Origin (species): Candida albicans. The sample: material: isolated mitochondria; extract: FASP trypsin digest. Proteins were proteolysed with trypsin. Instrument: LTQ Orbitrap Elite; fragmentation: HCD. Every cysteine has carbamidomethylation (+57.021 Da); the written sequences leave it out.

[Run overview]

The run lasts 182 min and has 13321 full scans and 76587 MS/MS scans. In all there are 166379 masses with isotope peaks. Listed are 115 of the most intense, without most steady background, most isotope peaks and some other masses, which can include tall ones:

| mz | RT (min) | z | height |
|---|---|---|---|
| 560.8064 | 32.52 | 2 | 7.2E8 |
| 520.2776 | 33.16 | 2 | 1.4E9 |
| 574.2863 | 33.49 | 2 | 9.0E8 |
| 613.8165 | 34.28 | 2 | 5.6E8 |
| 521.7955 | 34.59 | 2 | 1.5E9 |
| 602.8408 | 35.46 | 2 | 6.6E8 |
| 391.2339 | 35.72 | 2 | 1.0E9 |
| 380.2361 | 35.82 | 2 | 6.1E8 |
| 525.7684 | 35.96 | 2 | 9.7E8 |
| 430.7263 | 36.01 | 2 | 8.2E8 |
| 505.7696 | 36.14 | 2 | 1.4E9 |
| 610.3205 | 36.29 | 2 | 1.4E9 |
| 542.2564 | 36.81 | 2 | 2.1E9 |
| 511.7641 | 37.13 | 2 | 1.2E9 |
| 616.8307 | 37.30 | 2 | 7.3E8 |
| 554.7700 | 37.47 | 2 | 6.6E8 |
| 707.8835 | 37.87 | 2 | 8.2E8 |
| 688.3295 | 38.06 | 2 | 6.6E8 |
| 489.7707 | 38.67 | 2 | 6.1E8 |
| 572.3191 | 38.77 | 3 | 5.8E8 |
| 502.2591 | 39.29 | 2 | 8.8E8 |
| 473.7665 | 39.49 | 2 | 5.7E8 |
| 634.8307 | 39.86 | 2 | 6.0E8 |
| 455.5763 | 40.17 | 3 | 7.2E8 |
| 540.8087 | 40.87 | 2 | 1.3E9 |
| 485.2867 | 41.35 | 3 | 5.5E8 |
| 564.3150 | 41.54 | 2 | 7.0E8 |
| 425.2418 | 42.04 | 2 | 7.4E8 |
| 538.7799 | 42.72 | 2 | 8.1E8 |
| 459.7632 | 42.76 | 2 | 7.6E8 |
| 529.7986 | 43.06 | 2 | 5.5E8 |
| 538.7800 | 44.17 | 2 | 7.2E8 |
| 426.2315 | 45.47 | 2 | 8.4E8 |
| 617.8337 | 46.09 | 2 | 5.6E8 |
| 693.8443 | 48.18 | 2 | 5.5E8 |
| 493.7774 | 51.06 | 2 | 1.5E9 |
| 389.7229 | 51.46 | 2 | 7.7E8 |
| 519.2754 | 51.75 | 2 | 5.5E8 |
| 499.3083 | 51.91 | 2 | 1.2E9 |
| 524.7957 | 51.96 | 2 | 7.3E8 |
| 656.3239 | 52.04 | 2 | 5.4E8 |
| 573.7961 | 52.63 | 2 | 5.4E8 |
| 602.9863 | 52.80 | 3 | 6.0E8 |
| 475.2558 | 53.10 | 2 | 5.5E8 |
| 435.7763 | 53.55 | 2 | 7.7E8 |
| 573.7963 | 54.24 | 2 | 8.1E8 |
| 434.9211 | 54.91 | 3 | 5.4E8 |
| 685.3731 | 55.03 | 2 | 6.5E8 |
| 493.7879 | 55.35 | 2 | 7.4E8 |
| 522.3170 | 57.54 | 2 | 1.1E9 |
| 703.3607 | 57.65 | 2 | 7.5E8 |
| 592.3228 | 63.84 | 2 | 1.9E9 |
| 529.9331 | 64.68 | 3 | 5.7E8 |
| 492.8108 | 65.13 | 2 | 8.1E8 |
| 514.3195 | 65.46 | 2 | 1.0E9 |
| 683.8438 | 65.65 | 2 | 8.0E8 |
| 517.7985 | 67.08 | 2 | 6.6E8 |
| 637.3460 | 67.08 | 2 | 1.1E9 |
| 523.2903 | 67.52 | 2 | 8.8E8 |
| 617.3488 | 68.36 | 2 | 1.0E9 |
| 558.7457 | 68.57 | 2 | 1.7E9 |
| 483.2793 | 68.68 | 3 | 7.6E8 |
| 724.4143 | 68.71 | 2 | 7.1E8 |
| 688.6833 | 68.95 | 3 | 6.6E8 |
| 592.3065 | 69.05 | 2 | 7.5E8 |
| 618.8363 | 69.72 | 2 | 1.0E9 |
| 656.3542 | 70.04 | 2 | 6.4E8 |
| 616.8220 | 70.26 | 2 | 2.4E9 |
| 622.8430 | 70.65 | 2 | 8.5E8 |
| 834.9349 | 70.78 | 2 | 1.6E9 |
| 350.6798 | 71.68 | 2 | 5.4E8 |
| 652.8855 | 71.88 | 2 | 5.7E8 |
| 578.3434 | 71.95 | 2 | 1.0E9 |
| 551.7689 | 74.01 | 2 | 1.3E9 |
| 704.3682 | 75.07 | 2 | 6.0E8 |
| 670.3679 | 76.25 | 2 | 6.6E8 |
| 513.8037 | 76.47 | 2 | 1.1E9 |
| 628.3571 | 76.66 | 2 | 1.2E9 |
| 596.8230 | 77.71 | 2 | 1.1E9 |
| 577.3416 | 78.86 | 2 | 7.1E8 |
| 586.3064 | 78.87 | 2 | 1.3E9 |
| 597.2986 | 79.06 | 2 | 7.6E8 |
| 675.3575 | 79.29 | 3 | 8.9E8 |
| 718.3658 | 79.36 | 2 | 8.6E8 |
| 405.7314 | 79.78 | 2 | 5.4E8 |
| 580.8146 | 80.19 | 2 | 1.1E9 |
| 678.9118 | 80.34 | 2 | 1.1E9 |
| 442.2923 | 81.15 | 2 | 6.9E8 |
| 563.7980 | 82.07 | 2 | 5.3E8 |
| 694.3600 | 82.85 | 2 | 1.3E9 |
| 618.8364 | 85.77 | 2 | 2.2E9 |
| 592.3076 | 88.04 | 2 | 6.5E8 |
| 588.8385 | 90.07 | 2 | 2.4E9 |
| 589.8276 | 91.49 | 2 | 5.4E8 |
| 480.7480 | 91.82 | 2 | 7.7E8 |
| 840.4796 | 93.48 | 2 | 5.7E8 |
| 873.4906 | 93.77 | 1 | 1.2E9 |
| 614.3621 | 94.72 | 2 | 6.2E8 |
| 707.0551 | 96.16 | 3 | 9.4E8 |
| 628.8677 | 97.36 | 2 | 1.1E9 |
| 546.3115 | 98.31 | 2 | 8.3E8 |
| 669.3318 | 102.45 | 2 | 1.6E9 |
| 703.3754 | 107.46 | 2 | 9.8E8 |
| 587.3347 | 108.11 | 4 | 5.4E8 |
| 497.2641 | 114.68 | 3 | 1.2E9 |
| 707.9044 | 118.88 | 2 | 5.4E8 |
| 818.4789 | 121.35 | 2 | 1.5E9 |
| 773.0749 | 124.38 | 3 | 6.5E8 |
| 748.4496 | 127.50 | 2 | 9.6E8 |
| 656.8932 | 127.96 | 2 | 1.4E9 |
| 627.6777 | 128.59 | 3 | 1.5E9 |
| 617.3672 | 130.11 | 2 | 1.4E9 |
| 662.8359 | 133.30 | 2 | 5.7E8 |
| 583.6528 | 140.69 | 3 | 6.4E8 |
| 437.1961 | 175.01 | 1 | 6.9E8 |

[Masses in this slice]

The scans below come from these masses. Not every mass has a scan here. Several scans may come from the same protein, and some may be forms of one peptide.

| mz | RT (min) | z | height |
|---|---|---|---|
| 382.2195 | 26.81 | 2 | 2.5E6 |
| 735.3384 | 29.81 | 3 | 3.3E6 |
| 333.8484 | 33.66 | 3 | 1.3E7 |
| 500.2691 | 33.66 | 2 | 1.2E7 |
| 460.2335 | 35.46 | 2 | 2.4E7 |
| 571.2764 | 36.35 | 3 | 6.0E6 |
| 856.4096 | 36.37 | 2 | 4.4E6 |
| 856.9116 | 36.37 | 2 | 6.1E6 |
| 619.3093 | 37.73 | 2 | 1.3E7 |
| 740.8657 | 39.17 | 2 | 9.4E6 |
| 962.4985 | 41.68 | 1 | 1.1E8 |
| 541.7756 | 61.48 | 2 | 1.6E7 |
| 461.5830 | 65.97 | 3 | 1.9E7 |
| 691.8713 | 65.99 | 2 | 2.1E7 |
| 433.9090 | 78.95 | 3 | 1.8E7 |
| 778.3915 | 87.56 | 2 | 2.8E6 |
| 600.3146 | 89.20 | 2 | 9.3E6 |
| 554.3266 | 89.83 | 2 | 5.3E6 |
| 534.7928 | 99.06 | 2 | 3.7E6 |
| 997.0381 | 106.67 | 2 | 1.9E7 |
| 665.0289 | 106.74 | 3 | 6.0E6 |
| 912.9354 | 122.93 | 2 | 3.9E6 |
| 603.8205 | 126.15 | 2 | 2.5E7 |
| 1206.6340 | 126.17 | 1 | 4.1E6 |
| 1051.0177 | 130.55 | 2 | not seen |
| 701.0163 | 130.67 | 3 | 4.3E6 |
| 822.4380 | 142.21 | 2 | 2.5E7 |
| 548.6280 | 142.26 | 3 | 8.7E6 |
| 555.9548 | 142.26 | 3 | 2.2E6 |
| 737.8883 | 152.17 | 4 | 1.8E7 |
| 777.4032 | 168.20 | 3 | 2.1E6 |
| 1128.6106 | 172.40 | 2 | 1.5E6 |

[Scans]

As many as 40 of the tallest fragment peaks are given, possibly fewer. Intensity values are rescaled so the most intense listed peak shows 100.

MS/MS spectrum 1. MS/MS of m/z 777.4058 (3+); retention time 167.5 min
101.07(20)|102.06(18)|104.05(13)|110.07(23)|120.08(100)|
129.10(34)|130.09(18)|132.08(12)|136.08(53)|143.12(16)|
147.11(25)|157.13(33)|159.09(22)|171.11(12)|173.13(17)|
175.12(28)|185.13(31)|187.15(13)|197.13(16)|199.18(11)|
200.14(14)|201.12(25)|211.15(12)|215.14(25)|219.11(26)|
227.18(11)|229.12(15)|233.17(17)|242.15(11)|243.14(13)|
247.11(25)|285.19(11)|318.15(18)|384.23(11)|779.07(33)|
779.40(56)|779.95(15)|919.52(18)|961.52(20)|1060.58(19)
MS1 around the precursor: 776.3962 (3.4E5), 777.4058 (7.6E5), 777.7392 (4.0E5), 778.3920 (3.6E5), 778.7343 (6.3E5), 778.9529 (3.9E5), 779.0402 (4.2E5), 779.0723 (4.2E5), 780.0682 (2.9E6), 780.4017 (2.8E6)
Candidates: unknown

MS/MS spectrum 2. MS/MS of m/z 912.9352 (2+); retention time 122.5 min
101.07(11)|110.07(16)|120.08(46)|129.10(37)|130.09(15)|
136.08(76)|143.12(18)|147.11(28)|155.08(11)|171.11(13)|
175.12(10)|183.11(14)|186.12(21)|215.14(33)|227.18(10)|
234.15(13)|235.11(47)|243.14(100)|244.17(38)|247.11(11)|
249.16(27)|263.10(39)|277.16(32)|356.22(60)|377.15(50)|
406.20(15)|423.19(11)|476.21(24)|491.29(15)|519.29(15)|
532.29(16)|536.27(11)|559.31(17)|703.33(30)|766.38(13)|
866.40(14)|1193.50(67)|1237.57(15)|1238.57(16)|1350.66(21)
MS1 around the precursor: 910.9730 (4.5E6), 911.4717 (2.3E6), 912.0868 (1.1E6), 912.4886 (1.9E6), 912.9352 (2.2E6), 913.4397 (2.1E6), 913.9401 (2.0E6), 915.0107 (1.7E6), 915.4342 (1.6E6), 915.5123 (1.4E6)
Candidates: {"LELYLPDDYPMCAPK": "99%"}
Source protein: E2 ubiquitin-conjugating enzyme (UBC13, Q5A513)
Matched peaks:
* 147.11 = y1
* 244.17 = y2
* 703.33 = y6
* 866.40 = y7
* 1193.50 = y10
* 243.14 = b2
* 356.22 = b3
* 519.29 = b4
* 129.10 = y1-18
* 130.09 = y1-17
* 215.14 = a2
* 491.29 = a4
* 249.16 = internal LY-28
* 277.16 = internal LY
* 406.20 = internal ELY
* 136.08 = immonium Y

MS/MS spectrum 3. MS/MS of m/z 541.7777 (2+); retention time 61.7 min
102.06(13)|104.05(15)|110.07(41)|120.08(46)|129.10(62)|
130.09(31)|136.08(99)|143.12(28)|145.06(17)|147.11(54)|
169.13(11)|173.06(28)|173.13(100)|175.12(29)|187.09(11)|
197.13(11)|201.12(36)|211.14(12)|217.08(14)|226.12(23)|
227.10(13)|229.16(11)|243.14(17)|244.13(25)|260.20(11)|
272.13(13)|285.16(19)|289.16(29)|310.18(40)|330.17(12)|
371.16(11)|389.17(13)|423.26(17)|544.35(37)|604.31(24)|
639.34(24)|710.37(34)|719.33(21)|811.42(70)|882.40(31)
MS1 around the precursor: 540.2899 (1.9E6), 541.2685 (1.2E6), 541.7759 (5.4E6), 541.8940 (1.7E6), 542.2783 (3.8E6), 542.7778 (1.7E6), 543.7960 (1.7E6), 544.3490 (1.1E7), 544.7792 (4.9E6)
Candidates: {"GDPRRPDNR": "35%", "LTESNDYLK": "5%", "something else": "60%"}
Source protein: RRM domain-containing protein (FOB64_004871, A0A8H6BT30), if the peptide is right
Matched peaks for the leading candidate:
* 175.12 = y1
* 289.16 = y2
* 173.06 = b2
* 639.34 = y5-18
* 145.06 = a2

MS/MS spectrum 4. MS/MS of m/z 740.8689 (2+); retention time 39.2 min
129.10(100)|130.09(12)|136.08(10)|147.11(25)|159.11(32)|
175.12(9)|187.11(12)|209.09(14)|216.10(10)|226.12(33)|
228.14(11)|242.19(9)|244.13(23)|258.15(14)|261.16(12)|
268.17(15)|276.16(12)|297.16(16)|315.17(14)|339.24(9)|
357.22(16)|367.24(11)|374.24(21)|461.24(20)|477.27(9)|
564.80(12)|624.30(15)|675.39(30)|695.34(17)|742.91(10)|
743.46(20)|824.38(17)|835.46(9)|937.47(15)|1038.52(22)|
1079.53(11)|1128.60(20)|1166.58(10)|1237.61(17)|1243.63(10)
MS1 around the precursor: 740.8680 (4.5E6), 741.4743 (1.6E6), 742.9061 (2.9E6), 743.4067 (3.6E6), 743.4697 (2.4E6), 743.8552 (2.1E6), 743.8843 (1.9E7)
Candidates: {"DKAQTLEAYGQEK": "99%"}
Source protein: Phosphoglycerate mutase (GPM1, P82612)
Matched peaks:
* 147.11 = y1
* 276.16 = y2
* 461.24 = y4
* 624.30 = y5
* 695.34 = y6
* 824.38 = y7
* 937.47 = y8
* 1038.52 = y9
* 1166.58 = y10
* 1237.61 = y11
* 244.13 = b2
* 315.17 = b3
* 129.10 = y1-18
* 130.09 = y1-17
* 258.15 = y2-18
* 226.12 = b2-18
* 297.16 = b3-18
* 136.08 = immonium Y

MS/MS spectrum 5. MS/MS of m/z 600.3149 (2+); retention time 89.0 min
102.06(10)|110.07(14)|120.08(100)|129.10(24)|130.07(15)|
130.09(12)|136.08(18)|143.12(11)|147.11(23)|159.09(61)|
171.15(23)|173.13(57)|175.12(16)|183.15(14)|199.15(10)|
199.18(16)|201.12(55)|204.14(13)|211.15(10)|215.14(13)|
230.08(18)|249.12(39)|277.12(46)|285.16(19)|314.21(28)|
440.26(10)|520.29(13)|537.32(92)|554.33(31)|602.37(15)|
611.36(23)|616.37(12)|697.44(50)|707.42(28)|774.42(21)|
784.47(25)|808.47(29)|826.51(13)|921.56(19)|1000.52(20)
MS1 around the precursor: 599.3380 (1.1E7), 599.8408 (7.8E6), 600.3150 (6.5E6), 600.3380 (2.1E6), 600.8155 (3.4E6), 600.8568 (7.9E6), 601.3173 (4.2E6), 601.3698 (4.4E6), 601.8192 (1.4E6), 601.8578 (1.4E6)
Candidates: {"DNWSPALQIR": "70%", "something else": "30%"}
Source protein: E2 ubiquitin-conjugating enzyme (UBC13, Q5A513), if the peptide is right
Matched peaks:
* 175.12 = y1
* 697.44 = y6
* 784.47 = y7
* 230.08 = b2
* 159.09 = immonium W

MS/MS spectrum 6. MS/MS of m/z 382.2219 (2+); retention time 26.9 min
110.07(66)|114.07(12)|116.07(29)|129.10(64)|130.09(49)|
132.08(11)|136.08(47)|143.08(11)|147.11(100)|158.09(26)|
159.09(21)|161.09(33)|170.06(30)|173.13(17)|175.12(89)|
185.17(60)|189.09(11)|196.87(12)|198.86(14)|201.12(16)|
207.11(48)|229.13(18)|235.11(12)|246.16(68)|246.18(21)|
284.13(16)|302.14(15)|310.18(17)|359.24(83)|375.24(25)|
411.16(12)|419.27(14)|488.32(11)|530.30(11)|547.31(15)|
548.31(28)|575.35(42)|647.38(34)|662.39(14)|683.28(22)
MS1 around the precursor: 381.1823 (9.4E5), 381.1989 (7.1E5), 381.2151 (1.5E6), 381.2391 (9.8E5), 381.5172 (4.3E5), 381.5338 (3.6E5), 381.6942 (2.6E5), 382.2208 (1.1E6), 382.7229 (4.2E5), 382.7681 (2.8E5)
Candidates: {"TSSITVR": "99%"}
Source protein: Cell wall protein RHD3 (RHD3, Q5A5U4)
Matched peaks:
* 175.12 = y1
* 375.24 = y3
* 488.32 = y4
* 575.35 = y5
* 662.39 = y6
* 189.09 = b2
* 158.09 = y1-17
* 161.09 = a2

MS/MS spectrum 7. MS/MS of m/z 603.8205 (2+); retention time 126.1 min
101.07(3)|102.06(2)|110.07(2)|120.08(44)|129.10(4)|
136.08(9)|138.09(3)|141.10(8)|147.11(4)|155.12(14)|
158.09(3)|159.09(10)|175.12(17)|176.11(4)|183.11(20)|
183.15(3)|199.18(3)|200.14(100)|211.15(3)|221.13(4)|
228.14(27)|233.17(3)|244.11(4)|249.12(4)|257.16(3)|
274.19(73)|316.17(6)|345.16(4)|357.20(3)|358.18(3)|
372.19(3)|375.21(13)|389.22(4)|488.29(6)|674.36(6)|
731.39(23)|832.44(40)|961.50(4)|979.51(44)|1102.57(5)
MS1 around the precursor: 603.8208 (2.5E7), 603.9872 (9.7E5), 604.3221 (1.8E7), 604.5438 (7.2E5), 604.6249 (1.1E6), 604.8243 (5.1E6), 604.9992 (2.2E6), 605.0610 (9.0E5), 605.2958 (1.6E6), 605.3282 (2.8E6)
Candidates: {"NLFTGWVDVR": "99%"}
Source protein: Phosphoglycerate mutase (GPM1, P82612)
Matched peaks:
* 175.12 = y1
* 274.19 = y2
* 389.22 = y3
* 488.29 = y4
* 674.36 = y5
* 731.39 = y6
* 832.44 = y7
* 979.51 = y8
* 228.14 = b2
* 375.21 = b3
* 158.09 = y1-17
* 257.16 = y2-17
* 372.19 = y3-17
* 961.50 = y8-18
* 357.20 = b3-18
* 358.18 = b3-17
* 200.14 = a2
* 221.13 = internal FT-28
* 244.11 = internal GW
* 249.12 = internal FT
* 345.16 = internal TGW
* 120.08 = immonium F
* 159.09 = immonium W

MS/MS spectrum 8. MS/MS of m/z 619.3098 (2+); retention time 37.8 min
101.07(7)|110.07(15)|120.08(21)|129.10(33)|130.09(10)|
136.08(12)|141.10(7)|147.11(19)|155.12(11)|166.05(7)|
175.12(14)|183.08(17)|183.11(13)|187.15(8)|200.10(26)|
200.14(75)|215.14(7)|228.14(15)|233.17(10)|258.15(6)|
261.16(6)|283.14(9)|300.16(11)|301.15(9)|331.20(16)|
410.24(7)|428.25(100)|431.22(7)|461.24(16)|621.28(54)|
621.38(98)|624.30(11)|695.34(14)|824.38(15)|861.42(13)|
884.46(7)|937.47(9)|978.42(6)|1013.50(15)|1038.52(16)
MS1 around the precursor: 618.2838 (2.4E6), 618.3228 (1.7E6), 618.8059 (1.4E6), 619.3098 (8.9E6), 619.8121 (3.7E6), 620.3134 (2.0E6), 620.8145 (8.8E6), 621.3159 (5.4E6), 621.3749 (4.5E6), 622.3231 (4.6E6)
Relative to scan 4, the neutral mass is about 243.12 Da lighter. The peaks in common include that scan's y1, y4, y5, y6, y7, y8 and y9.
Candidates: {"AQTLEAYGQEK": "99%"}
Source protein: Phosphoglycerate mutase (GPM1, P82612)
Matched peaks:
* 147.11 = y1
* 461.24 = y4
* 624.30 = y5
* 695.34 = y6
* 824.38 = y7
* 937.47 = y8
* 1038.52 = y9
* 200.10 = b2
* 301.15 = b3
* 129.10 = y1-18
* 130.09 = y1-17
* 258.15 = y2-18
* 183.08 = b2-17
* 283.14 = b3-18
* 101.07 = immonium Q
* 136.08 = immonium Y

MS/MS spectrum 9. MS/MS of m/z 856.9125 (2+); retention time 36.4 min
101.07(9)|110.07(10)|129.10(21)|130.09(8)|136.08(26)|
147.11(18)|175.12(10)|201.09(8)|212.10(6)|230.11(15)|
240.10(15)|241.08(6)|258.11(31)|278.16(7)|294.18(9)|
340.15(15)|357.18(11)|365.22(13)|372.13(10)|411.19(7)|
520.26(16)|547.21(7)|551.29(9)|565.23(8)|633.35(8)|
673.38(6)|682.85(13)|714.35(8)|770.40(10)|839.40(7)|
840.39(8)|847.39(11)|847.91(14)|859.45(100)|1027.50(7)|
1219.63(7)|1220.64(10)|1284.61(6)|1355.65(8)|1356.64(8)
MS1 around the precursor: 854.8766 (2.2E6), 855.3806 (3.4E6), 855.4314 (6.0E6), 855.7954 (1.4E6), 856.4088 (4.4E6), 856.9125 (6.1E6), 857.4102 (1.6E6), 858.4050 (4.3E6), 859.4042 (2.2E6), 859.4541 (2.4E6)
Candidates: {"QEVAEQEQHINQMK with an M+1 precursor": "99%"}
Source protein: Tubulin-specific chaperone A (CAALFM_CR04650WA, A0A1D8PST9)
Matched peaks:
* 147.11 = y1
* 278.16 = y2
* 520.26 = y4
* 633.35 = y5
* 770.40 = y6
* 1027.50 = y8
* 1284.61 = y10
* 1355.65 = y11
* 258.11 = b2
* 357.18 = b3
* 129.10 = y1-18
* 130.09 = y1-17
* 240.10 = b2-18
* 241.08 = b2-17
* 340.15 = b3-17
* 411.19 = b4-17
* 101.07 = a1
* 230.11 = a2
* 847.91 = precursor-17^2+
* 201.09 = internal AE
* 110.07 = immonium H

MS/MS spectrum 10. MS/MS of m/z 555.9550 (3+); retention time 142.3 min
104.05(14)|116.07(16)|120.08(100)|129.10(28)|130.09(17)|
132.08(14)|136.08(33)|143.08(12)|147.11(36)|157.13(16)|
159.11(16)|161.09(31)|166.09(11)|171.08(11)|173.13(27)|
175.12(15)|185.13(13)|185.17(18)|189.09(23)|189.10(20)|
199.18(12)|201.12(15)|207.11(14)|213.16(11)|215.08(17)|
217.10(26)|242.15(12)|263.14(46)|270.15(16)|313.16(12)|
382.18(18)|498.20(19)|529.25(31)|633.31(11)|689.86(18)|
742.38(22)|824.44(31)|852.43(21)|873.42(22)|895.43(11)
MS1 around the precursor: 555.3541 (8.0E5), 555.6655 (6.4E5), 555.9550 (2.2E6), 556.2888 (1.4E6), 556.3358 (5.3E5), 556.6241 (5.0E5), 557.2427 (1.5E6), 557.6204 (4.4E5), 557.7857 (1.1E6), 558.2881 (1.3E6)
Candidates: {"TSVLADALNAINNAEK with a sodium ion in place of a proton (+21.982 Da); the site is not settled": "40%", "something else": "60%"}
Source protein: Small ribosomal subunit protein uS8A (RPS22A, Q96W54), if the peptide is right
Matched peaks:
* 147.11 = y1
* 895.43 = y8
* 633.31 = y12^2+
* 689.86 = y13^2+
* 189.09 = b2
* 129.10 = y1-18
* 130.09 = y1-17
* 171.08 = b2-18
* 270.15 = b3-18
* 161.09 = a2

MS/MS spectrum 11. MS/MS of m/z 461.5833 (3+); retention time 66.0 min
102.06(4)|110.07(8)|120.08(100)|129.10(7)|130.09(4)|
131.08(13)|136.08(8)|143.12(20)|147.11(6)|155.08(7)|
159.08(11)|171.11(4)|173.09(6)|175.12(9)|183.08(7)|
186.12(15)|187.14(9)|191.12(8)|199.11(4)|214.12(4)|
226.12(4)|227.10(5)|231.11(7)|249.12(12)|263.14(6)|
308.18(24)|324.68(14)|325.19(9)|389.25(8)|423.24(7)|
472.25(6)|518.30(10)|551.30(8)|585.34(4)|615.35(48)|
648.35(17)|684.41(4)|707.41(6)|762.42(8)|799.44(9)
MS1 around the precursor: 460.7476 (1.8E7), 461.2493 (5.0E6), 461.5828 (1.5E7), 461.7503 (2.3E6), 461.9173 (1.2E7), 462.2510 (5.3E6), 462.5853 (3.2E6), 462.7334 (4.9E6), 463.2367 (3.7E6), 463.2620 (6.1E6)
Candidates: {"EAGINVDVLHTSK": "90%"}
Source protein: Phosphoglycerate mutase (GPM1, P82612)
Matched peaks:
* 147.11 = y1
* 472.25 = y4
* 585.34 = y5
* 684.41 = y6
* 799.44 = y7
* 129.10 = y1-18
* 130.09 = y1-17
* 183.08 = b2-18
* 102.06 = a1
* 173.09 = a2
* 110.07 = immonium H

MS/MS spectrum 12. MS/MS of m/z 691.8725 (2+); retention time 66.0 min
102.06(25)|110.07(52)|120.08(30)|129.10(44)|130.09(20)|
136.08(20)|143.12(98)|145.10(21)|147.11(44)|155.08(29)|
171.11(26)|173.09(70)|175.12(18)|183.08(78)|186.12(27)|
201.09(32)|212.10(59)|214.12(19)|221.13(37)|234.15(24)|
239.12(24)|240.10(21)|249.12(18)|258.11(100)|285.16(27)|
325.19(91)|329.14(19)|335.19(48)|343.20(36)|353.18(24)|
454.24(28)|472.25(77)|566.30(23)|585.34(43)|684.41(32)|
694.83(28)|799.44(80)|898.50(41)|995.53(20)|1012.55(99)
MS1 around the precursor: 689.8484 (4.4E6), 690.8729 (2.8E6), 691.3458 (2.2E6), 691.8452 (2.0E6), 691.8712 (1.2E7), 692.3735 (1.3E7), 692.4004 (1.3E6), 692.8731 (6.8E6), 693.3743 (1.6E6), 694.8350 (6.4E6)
Same neutral mass as scan 11, at another charge and at about the same time. Recurring here: scan 11's y1, y4, y5, y6 and y7.
Candidates: {"EAGINVDVLHTSK": "99%"}
Source protein: Phosphoglycerate mutase (GPM1, P82612)
Matched peaks:
* 147.11 = y1
* 234.15 = y2
* 335.19 = y3
* 472.25 = y4
* 585.34 = y5
* 684.41 = y6
* 799.44 = y7
* 898.50 = y8
* 1012.55 = y9
* 201.09 = b2
* 258.11 = b3
* 129.10 = y1-18
* 130.09 = y1-17
* 454.24 = y4-18
* 995.53 = y9-17
* 183.08 = b2-18
* 240.10 = b3-18
* 353.18 = b4-18
* 566.30 = b6-18
* 102.06 = a1
* 173.09 = a2
* 143.12 = internal GI-28
* 171.11 = internal GI
* 186.12 = internal NV-28
* 214.12 = internal NV
* 239.12 = internal HT
* 285.16 = internal GIN
* 329.14 = internal NVD
* 110.07 = immonium H

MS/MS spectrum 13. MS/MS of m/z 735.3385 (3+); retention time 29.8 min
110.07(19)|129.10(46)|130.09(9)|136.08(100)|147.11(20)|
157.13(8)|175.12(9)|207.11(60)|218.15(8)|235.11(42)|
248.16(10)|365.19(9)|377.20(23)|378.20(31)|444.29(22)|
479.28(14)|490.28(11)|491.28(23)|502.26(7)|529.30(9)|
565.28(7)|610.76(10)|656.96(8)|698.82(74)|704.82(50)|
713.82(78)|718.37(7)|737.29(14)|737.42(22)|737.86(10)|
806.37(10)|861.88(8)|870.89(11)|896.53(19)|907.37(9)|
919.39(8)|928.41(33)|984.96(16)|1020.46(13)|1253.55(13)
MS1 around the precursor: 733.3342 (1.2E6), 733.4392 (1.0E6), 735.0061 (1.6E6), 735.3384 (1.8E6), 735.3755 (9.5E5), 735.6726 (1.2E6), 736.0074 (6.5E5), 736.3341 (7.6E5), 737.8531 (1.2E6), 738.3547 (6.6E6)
Candidates: {"YAIDETEKTNDDKDESTTK with an M+1 precursor": "99%"}
Source protein: E2 ubiquitin-conjugating enzyme (UBC13, Q5A513)
Matched peaks:
* 147.11 = y1
* 248.16 = y2
* 565.28 = y5
* 1253.55 = y11
* 806.37 = y14^2+
* 870.89 = y15^2+
* 928.41 = y16^2+
* 984.96 = y17^2+
* 1020.46 = y18^2+
* 235.11 = b2
* 129.10 = y1-18
* 130.09 = y1-17
* 861.88 = y15-18^2+
* 919.39 = b16-17^2+
* 207.11 = a2
* 136.08 = immonium Y

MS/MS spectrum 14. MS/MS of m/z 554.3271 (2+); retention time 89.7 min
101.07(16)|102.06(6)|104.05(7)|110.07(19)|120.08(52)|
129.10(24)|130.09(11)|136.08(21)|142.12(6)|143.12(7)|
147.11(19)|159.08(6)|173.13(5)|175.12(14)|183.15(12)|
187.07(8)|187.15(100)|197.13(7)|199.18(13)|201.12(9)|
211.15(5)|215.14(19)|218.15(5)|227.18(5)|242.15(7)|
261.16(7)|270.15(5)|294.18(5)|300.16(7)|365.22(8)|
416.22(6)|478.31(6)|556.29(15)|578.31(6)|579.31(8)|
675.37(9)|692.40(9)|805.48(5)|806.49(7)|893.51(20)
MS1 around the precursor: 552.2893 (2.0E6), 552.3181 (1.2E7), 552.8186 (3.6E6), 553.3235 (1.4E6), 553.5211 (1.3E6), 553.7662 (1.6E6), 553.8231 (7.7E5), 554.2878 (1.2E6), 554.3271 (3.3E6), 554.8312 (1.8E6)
Candidates: {"TISSIQLFAK": "99%"}
Source protein: Cell wall protein RHD3 (RHD3, Q5A5U4)
Matched peaks:
* 147.11 = y1
* 218.15 = y2
* 365.22 = y3
* 478.31 = y4
* 806.49 = y7
* 893.51 = y8
* 215.14 = b2
* 129.10 = y1-18
* 130.09 = y1-17
* 201.12 = y2-17
* 197.13 = b2-18
* 187.15 = a2
* 242.15 = internal IQ
* 261.16 = internal LF
* 416.22 = internal SSIQ
* 101.07 = immonium Q
* 120.08 = immonium F

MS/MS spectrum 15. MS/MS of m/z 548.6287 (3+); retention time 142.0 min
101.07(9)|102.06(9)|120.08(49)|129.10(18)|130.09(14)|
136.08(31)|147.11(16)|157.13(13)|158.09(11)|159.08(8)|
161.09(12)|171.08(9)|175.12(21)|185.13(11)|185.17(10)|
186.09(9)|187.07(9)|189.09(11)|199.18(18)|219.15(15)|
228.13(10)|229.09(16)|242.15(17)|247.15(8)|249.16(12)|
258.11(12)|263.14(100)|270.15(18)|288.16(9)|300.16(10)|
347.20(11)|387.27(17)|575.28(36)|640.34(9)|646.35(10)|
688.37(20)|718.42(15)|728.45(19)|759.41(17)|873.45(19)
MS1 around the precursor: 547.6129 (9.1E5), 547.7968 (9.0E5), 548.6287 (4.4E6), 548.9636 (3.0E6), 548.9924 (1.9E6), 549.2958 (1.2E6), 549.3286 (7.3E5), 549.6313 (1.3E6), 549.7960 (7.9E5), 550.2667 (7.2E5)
Candidates: {"TSVLADALNAINNAEK": "99%"}
Source protein: Small ribosomal subunit protein uS8A (RPS22A, Q96W54)
Matched peaks:
* 147.11 = y1
* 347.20 = y3
* 575.28 = y5
* 688.37 = y6
* 759.41 = y7
* 873.45 = y8
* 189.09 = b2
* 288.16 = b3
* 129.10 = y1-18
* 130.09 = y1-17
* 171.08 = b2-18
* 270.15 = b3-18
* 640.34 = b7-18
* 161.09 = a2
* 258.11 = internal ADA
* 102.06 = immonium E

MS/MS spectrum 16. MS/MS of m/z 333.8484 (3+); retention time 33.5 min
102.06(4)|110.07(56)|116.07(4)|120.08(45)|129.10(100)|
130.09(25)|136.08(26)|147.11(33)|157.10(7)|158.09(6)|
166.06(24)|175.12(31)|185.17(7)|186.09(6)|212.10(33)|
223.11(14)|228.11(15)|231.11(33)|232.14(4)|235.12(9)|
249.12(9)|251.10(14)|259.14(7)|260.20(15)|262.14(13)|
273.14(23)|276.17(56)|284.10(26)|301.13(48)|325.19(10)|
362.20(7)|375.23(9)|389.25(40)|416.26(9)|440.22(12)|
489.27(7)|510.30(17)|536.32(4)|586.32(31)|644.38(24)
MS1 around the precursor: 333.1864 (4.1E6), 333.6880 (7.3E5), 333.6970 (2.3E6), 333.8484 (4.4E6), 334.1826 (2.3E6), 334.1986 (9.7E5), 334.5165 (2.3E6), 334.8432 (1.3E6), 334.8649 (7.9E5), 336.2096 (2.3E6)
Candidates: {"IYHPNIDK": "99%"}
Source protein: E2 ubiquitin-conjugating enzyme (UBC13, Q5A513)
Matched peaks:
* 147.11 = y1
* 262.14 = y2
* 375.23 = y3
* 489.27 = y4
* 586.32 = y5
* 362.20 = y6^2+
* 129.10 = y1-18
* 130.09 = y1-17
* 325.19 = internal PNI
* 440.22 = internal PNID
* 110.07 = immonium H
* 136.08 = immonium Y

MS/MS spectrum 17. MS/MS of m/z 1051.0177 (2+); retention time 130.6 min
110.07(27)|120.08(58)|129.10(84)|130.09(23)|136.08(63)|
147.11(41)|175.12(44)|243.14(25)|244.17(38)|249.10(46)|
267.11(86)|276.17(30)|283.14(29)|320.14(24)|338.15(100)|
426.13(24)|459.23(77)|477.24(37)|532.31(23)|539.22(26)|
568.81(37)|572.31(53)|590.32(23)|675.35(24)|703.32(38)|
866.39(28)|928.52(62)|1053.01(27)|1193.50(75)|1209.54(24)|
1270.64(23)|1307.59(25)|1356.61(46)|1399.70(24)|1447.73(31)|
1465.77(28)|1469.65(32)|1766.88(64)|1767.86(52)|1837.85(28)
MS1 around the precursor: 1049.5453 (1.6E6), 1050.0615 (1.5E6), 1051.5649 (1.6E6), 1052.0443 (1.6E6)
Candidates: {"FKLELYLPDDYPMCAPK with an M+1 precursor": "90%"}
Source protein: E2 ubiquitin-conjugating enzyme (UBC13, Q5A513)
Matched peaks:
* 147.11 = y1
* 244.17 = y2
* 703.32 = y6
* 866.39 = y7
* 1193.50 = y10
* 1469.65 = y12
* 276.17 = b2
* 129.10 = y1-18
* 130.09 = y1-17
* 120.08 = immonium F
* 136.08 = immonium Y

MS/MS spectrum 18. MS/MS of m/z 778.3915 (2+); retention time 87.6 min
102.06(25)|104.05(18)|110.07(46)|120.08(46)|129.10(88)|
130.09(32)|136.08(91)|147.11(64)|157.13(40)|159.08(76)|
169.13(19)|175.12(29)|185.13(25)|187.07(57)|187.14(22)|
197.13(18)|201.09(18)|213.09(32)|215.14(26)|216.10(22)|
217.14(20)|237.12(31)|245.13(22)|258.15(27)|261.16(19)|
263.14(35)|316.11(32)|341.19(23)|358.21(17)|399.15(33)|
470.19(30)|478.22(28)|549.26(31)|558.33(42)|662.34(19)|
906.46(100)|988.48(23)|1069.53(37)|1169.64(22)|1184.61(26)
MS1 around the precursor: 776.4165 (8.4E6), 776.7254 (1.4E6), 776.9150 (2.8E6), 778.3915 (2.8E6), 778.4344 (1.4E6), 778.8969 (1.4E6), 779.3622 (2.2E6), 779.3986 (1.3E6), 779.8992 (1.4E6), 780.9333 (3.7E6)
Candidates: {"TGVNPVWEDPINSK": "90%"}
Source protein: Uncharacterized protein (CAALFM_C504290CA, A0A1D8PNX8)
Matched peaks:
* 147.11 = y1
* 558.33 = y5
* 988.48 = y8
* 1184.61 = y10
* 159.08 = b2
* 258.15 = b3
* 129.10 = y1-18
* 130.09 = y1-17
* 1069.53 = y9-18
* 102.06 = immonium E
Likely interfering peptide: DAETAYPFLASDEK (2+), giving b2 187.07, b3 316.11, y4 478.22, y5 549.26, y6 662.34, y8 906.46

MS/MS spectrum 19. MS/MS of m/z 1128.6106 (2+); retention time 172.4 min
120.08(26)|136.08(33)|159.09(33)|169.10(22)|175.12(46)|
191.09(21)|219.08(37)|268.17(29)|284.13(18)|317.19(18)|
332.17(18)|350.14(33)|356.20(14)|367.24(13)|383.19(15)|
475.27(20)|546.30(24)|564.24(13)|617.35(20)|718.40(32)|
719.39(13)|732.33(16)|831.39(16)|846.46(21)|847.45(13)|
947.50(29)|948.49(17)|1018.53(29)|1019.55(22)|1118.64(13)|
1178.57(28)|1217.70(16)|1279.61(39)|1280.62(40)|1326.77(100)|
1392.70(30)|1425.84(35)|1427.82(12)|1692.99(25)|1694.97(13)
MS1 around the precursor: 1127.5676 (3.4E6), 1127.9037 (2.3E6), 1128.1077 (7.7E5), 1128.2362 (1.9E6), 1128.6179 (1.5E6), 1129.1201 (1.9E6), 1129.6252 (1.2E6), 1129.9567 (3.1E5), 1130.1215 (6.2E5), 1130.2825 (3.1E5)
Candidates: {"YADVDPAVVPLTESLALVIDR": "90%"}
Source protein: Phosphoglycerate mutase (GPM1, P82612)
Matched peaks:
* 175.12 = y1
* 1326.77 = y12
* 1425.84 = y13
* 1692.99 = y16
* 350.14 = b3
* 564.24 = b5
* 732.33 = b7
* 831.39 = b8
* 268.17 = internal PAV
* 284.13 = internal DPA
* 367.24 = internal PAVV
* 383.19 = internal VDPA
* 136.08 = immonium Y

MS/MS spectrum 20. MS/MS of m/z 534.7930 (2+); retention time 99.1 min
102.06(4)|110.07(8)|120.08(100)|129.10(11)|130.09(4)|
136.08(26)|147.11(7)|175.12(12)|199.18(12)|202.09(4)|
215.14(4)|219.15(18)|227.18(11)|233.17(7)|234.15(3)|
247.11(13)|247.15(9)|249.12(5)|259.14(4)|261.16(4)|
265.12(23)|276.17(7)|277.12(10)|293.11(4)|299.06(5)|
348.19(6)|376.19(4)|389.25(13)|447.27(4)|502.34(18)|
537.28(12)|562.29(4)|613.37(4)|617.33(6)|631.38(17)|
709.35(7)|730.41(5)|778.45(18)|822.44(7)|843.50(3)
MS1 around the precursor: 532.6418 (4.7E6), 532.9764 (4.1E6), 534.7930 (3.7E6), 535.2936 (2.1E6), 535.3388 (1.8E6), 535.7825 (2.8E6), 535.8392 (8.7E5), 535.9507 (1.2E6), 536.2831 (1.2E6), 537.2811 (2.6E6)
Candidates: {"VFLFDVNSK": "99%"}
Source protein: GTP-binding protein (CAALFM_CR03180WA, A0A1D8PSF4)
Matched peaks:
* 147.11 = y1
* 234.15 = y2
* 348.19 = y3
* 562.29 = y5
* 709.35 = y6
* 822.44 = y7
* 247.15 = b2
* 129.10 = y1-18
* 130.09 = y1-17
* 219.15 = a2
* 376.19 = internal LFD
* 120.08 = immonium F
Likely interfering peptide: EYFELLTR (2+), giving y1 175.12, y2 276.17, b2 293.11, y3 389.25, y4 502.34, y5 631.38, y6 778.45

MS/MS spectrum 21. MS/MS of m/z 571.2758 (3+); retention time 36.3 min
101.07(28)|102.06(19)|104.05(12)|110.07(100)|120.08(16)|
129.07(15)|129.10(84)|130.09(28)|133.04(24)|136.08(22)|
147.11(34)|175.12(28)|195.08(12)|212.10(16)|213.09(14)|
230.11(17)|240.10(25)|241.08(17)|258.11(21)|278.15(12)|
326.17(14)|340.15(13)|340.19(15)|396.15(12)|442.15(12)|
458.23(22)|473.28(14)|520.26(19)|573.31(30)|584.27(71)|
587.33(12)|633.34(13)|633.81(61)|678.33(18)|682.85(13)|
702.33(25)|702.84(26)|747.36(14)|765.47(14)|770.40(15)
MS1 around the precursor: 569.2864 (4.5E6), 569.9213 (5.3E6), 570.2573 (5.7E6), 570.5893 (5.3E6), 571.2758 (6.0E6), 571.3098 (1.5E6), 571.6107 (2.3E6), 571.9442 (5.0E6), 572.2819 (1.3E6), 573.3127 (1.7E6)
Candidates: {"QEVAEQEQHINQMK": "99%"}
Source protein: Tubulin-specific chaperone A (CAALFM_CR04650WA, A0A1D8PST9)
Matched peaks:
* 147.11 = y1
* 278.15 = y2
* 520.26 = y4
* 633.34 = y5
* 770.40 = y6
* 678.33 = y11^2+
* 258.11 = b2
* 129.10 = y1-18
* 130.09 = y1-17
* 633.81 = y10-18^2+
* 240.10 = b2-18
* 241.08 = b2-17
* 340.15 = b3-17
* 101.07 = a1
* 230.11 = a2
* 102.06 = immonium E
* 104.05 = immonium M
* 110.07 = immonium H

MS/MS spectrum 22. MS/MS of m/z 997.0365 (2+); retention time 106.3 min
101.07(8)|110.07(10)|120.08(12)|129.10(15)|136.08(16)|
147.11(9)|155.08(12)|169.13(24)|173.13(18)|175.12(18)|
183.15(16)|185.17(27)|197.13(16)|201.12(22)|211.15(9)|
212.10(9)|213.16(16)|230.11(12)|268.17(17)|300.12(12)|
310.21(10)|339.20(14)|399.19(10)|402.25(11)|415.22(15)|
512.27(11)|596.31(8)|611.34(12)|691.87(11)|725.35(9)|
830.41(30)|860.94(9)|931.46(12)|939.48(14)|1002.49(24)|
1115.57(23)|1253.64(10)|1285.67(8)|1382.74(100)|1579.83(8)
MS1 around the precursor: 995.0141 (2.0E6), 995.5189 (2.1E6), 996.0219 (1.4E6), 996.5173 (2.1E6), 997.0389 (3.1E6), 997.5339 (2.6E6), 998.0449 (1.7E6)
Candidates: {"LVSDPVPGIIATPSEDNLR": "99%"}
Source protein: E2 ubiquitin-conjugating enzyme (UBC13, Q5A513)
Matched peaks:
* 175.12 = y1
* 402.25 = y3
* 830.41 = y7
* 931.46 = y8
* 1002.49 = y9
* 1115.57 = y10
* 1285.67 = y12
* 1382.74 = y13
* 691.87 = y13^2+
* 213.16 = b2
* 415.22 = b4
* 512.27 = b5
* 611.34 = b6
* 185.17 = a2
* 155.08 = internal PG
* 169.13 = internal PV-28
* 197.13 = internal PV
* 268.17 = internal PGI
* 300.12 = internal SDP
* 399.19 = internal VSDP

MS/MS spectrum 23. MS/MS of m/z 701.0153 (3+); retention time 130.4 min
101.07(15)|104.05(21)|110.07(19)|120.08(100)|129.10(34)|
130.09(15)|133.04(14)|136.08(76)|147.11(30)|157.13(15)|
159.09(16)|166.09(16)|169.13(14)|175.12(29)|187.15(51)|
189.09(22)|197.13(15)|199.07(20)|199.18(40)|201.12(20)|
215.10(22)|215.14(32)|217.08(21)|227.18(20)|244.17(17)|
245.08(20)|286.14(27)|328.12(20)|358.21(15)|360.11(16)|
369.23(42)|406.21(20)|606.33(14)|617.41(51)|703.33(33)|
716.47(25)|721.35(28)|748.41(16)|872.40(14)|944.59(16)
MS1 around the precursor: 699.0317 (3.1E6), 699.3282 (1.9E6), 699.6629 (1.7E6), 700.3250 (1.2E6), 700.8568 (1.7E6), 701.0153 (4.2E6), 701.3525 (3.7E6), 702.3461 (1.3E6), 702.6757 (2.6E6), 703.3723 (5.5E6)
Candidates: {"FKLELYLPDDYPMCAPK with an M+1 precursor": "35%", "something else": "65%"}
Source protein: E2 ubiquitin-conjugating enzyme (UBC13, Q5A513), if the peptide is right
Matched peaks:
* 147.11 = y1
* 244.17 = y2
* 703.33 = y6
* 129.10 = y1-18
* 130.09 = y1-17
* 328.12 = internal PDD
* 104.05 = immonium M
* 120.08 = immonium F
* 133.04 = immonium C(cam)
* 136.08 = immonium Y

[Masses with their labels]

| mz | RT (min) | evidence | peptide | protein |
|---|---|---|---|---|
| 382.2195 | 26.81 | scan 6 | TSSITVR | RHD3 |
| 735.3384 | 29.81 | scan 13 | YAIDETEKTNDDKDESTTK with an M+1 precursor | UBC13 |
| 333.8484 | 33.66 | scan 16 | IYHPNIDK | UBC13 |
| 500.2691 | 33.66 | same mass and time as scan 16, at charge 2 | IYHPNIDK | UBC13 |
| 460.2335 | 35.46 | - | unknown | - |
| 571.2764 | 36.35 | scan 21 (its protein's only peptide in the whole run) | QEVAEQEQHINQMK | Tubulin-specific chaperone A (A0A1D8PST9) (rests on one peptide) |
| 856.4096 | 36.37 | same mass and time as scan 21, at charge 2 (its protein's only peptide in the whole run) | QEVAEQEQHINQMK | Tubulin-specific chaperone A (A0A1D8PST9) (rests on one peptide) |
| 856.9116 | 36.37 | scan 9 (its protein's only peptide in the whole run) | QEVAEQEQHINQMK with an M+1 precursor | Tubulin-specific chaperone A (A0A1D8PST9) (rests on one peptide) |
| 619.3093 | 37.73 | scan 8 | AQTLEAYGQEK | GPM1 |
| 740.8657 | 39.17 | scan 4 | DKAQTLEAYGQEK | GPM1 |
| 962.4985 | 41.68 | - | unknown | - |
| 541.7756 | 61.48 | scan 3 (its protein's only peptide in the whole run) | GDPRRPDNR (only a guess) | RRM domain-containing protein (A0A8H6BT30), if the peptide is right (rests on one peptide) |
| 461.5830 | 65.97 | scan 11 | EAGINVDVLHTSK | GPM1 |
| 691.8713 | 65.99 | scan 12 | EAGINVDVLHTSK | GPM1 |
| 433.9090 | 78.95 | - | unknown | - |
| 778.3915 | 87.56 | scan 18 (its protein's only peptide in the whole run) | TGVNPVWEDPINSK | Uncharacterized protein (A0A1D8PNX8) (rests on one peptide) |
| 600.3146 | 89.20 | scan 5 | DNWSPALQIR (uncertain) | UBC13, if the peptide is right |
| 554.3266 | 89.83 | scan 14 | TISSIQLFAK | RHD3 |
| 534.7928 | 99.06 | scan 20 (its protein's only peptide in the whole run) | VFLFDVNSK | GTP-binding protein (A0A1D8PSF4) (rests on one peptide) |
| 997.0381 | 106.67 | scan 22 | LVSDPVPGIIATPSEDNLR | UBC13 |
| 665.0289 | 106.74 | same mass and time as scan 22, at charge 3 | LVSDPVPGIIATPSEDNLR | UBC13 |
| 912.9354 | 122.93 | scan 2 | LELYLPDDYPMCAPK | UBC13 |
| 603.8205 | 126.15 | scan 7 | NLFTGWVDVR | GPM1 |
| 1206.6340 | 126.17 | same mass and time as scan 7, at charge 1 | NLFTGWVDVR | GPM1 |
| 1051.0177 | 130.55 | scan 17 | FKLELYLPDDYPMCAPK with an M+1 precursor | UBC13 |
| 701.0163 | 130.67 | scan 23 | FKLELYLPDDYPMCAPK with an M+1 precursor (only a guess) | UBC13, if the peptide is right |
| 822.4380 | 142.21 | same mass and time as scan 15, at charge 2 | TSVLADALNAINNAEK | RPS22A |
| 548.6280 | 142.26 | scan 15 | TSVLADALNAINNAEK | RPS22A |
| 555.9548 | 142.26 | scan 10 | TSVLADALNAINNAEK with a sodium ion in place of a proton (+21.982 Da) (unlocalised) (only a guess) | RPS22A, if the peptide is right |
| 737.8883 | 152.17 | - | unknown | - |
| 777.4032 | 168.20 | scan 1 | unknown | - |
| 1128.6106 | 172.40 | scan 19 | YADVDPAVVPLTESLALVIDR | GPM1 |

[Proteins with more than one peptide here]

- Scans 2, 13, 16, 17 and 22: 5 peptides of E2 ubiquitin-conjugating enzyme (UBC13, Q5A513). These scans cover residues 15-33, 52-68, 75-82 and 147-165 of its 169 residues. Scans 5 and 23 may belong here too.
- Scans 4, 7, 8, 11, 12 and 19: 5 peptides of Phosphoglycerate mutase (GPM1, P82612). These scans cover residues 18-27, 45-57, 97-109 and 138-158 of its 248 residues.
- Scans 6 and 14: 2 peptides of Cell wall protein RHD3 (RHD3, Q5A5U4). These scans cover residues 16-25 and 72-78 of its 204 residues.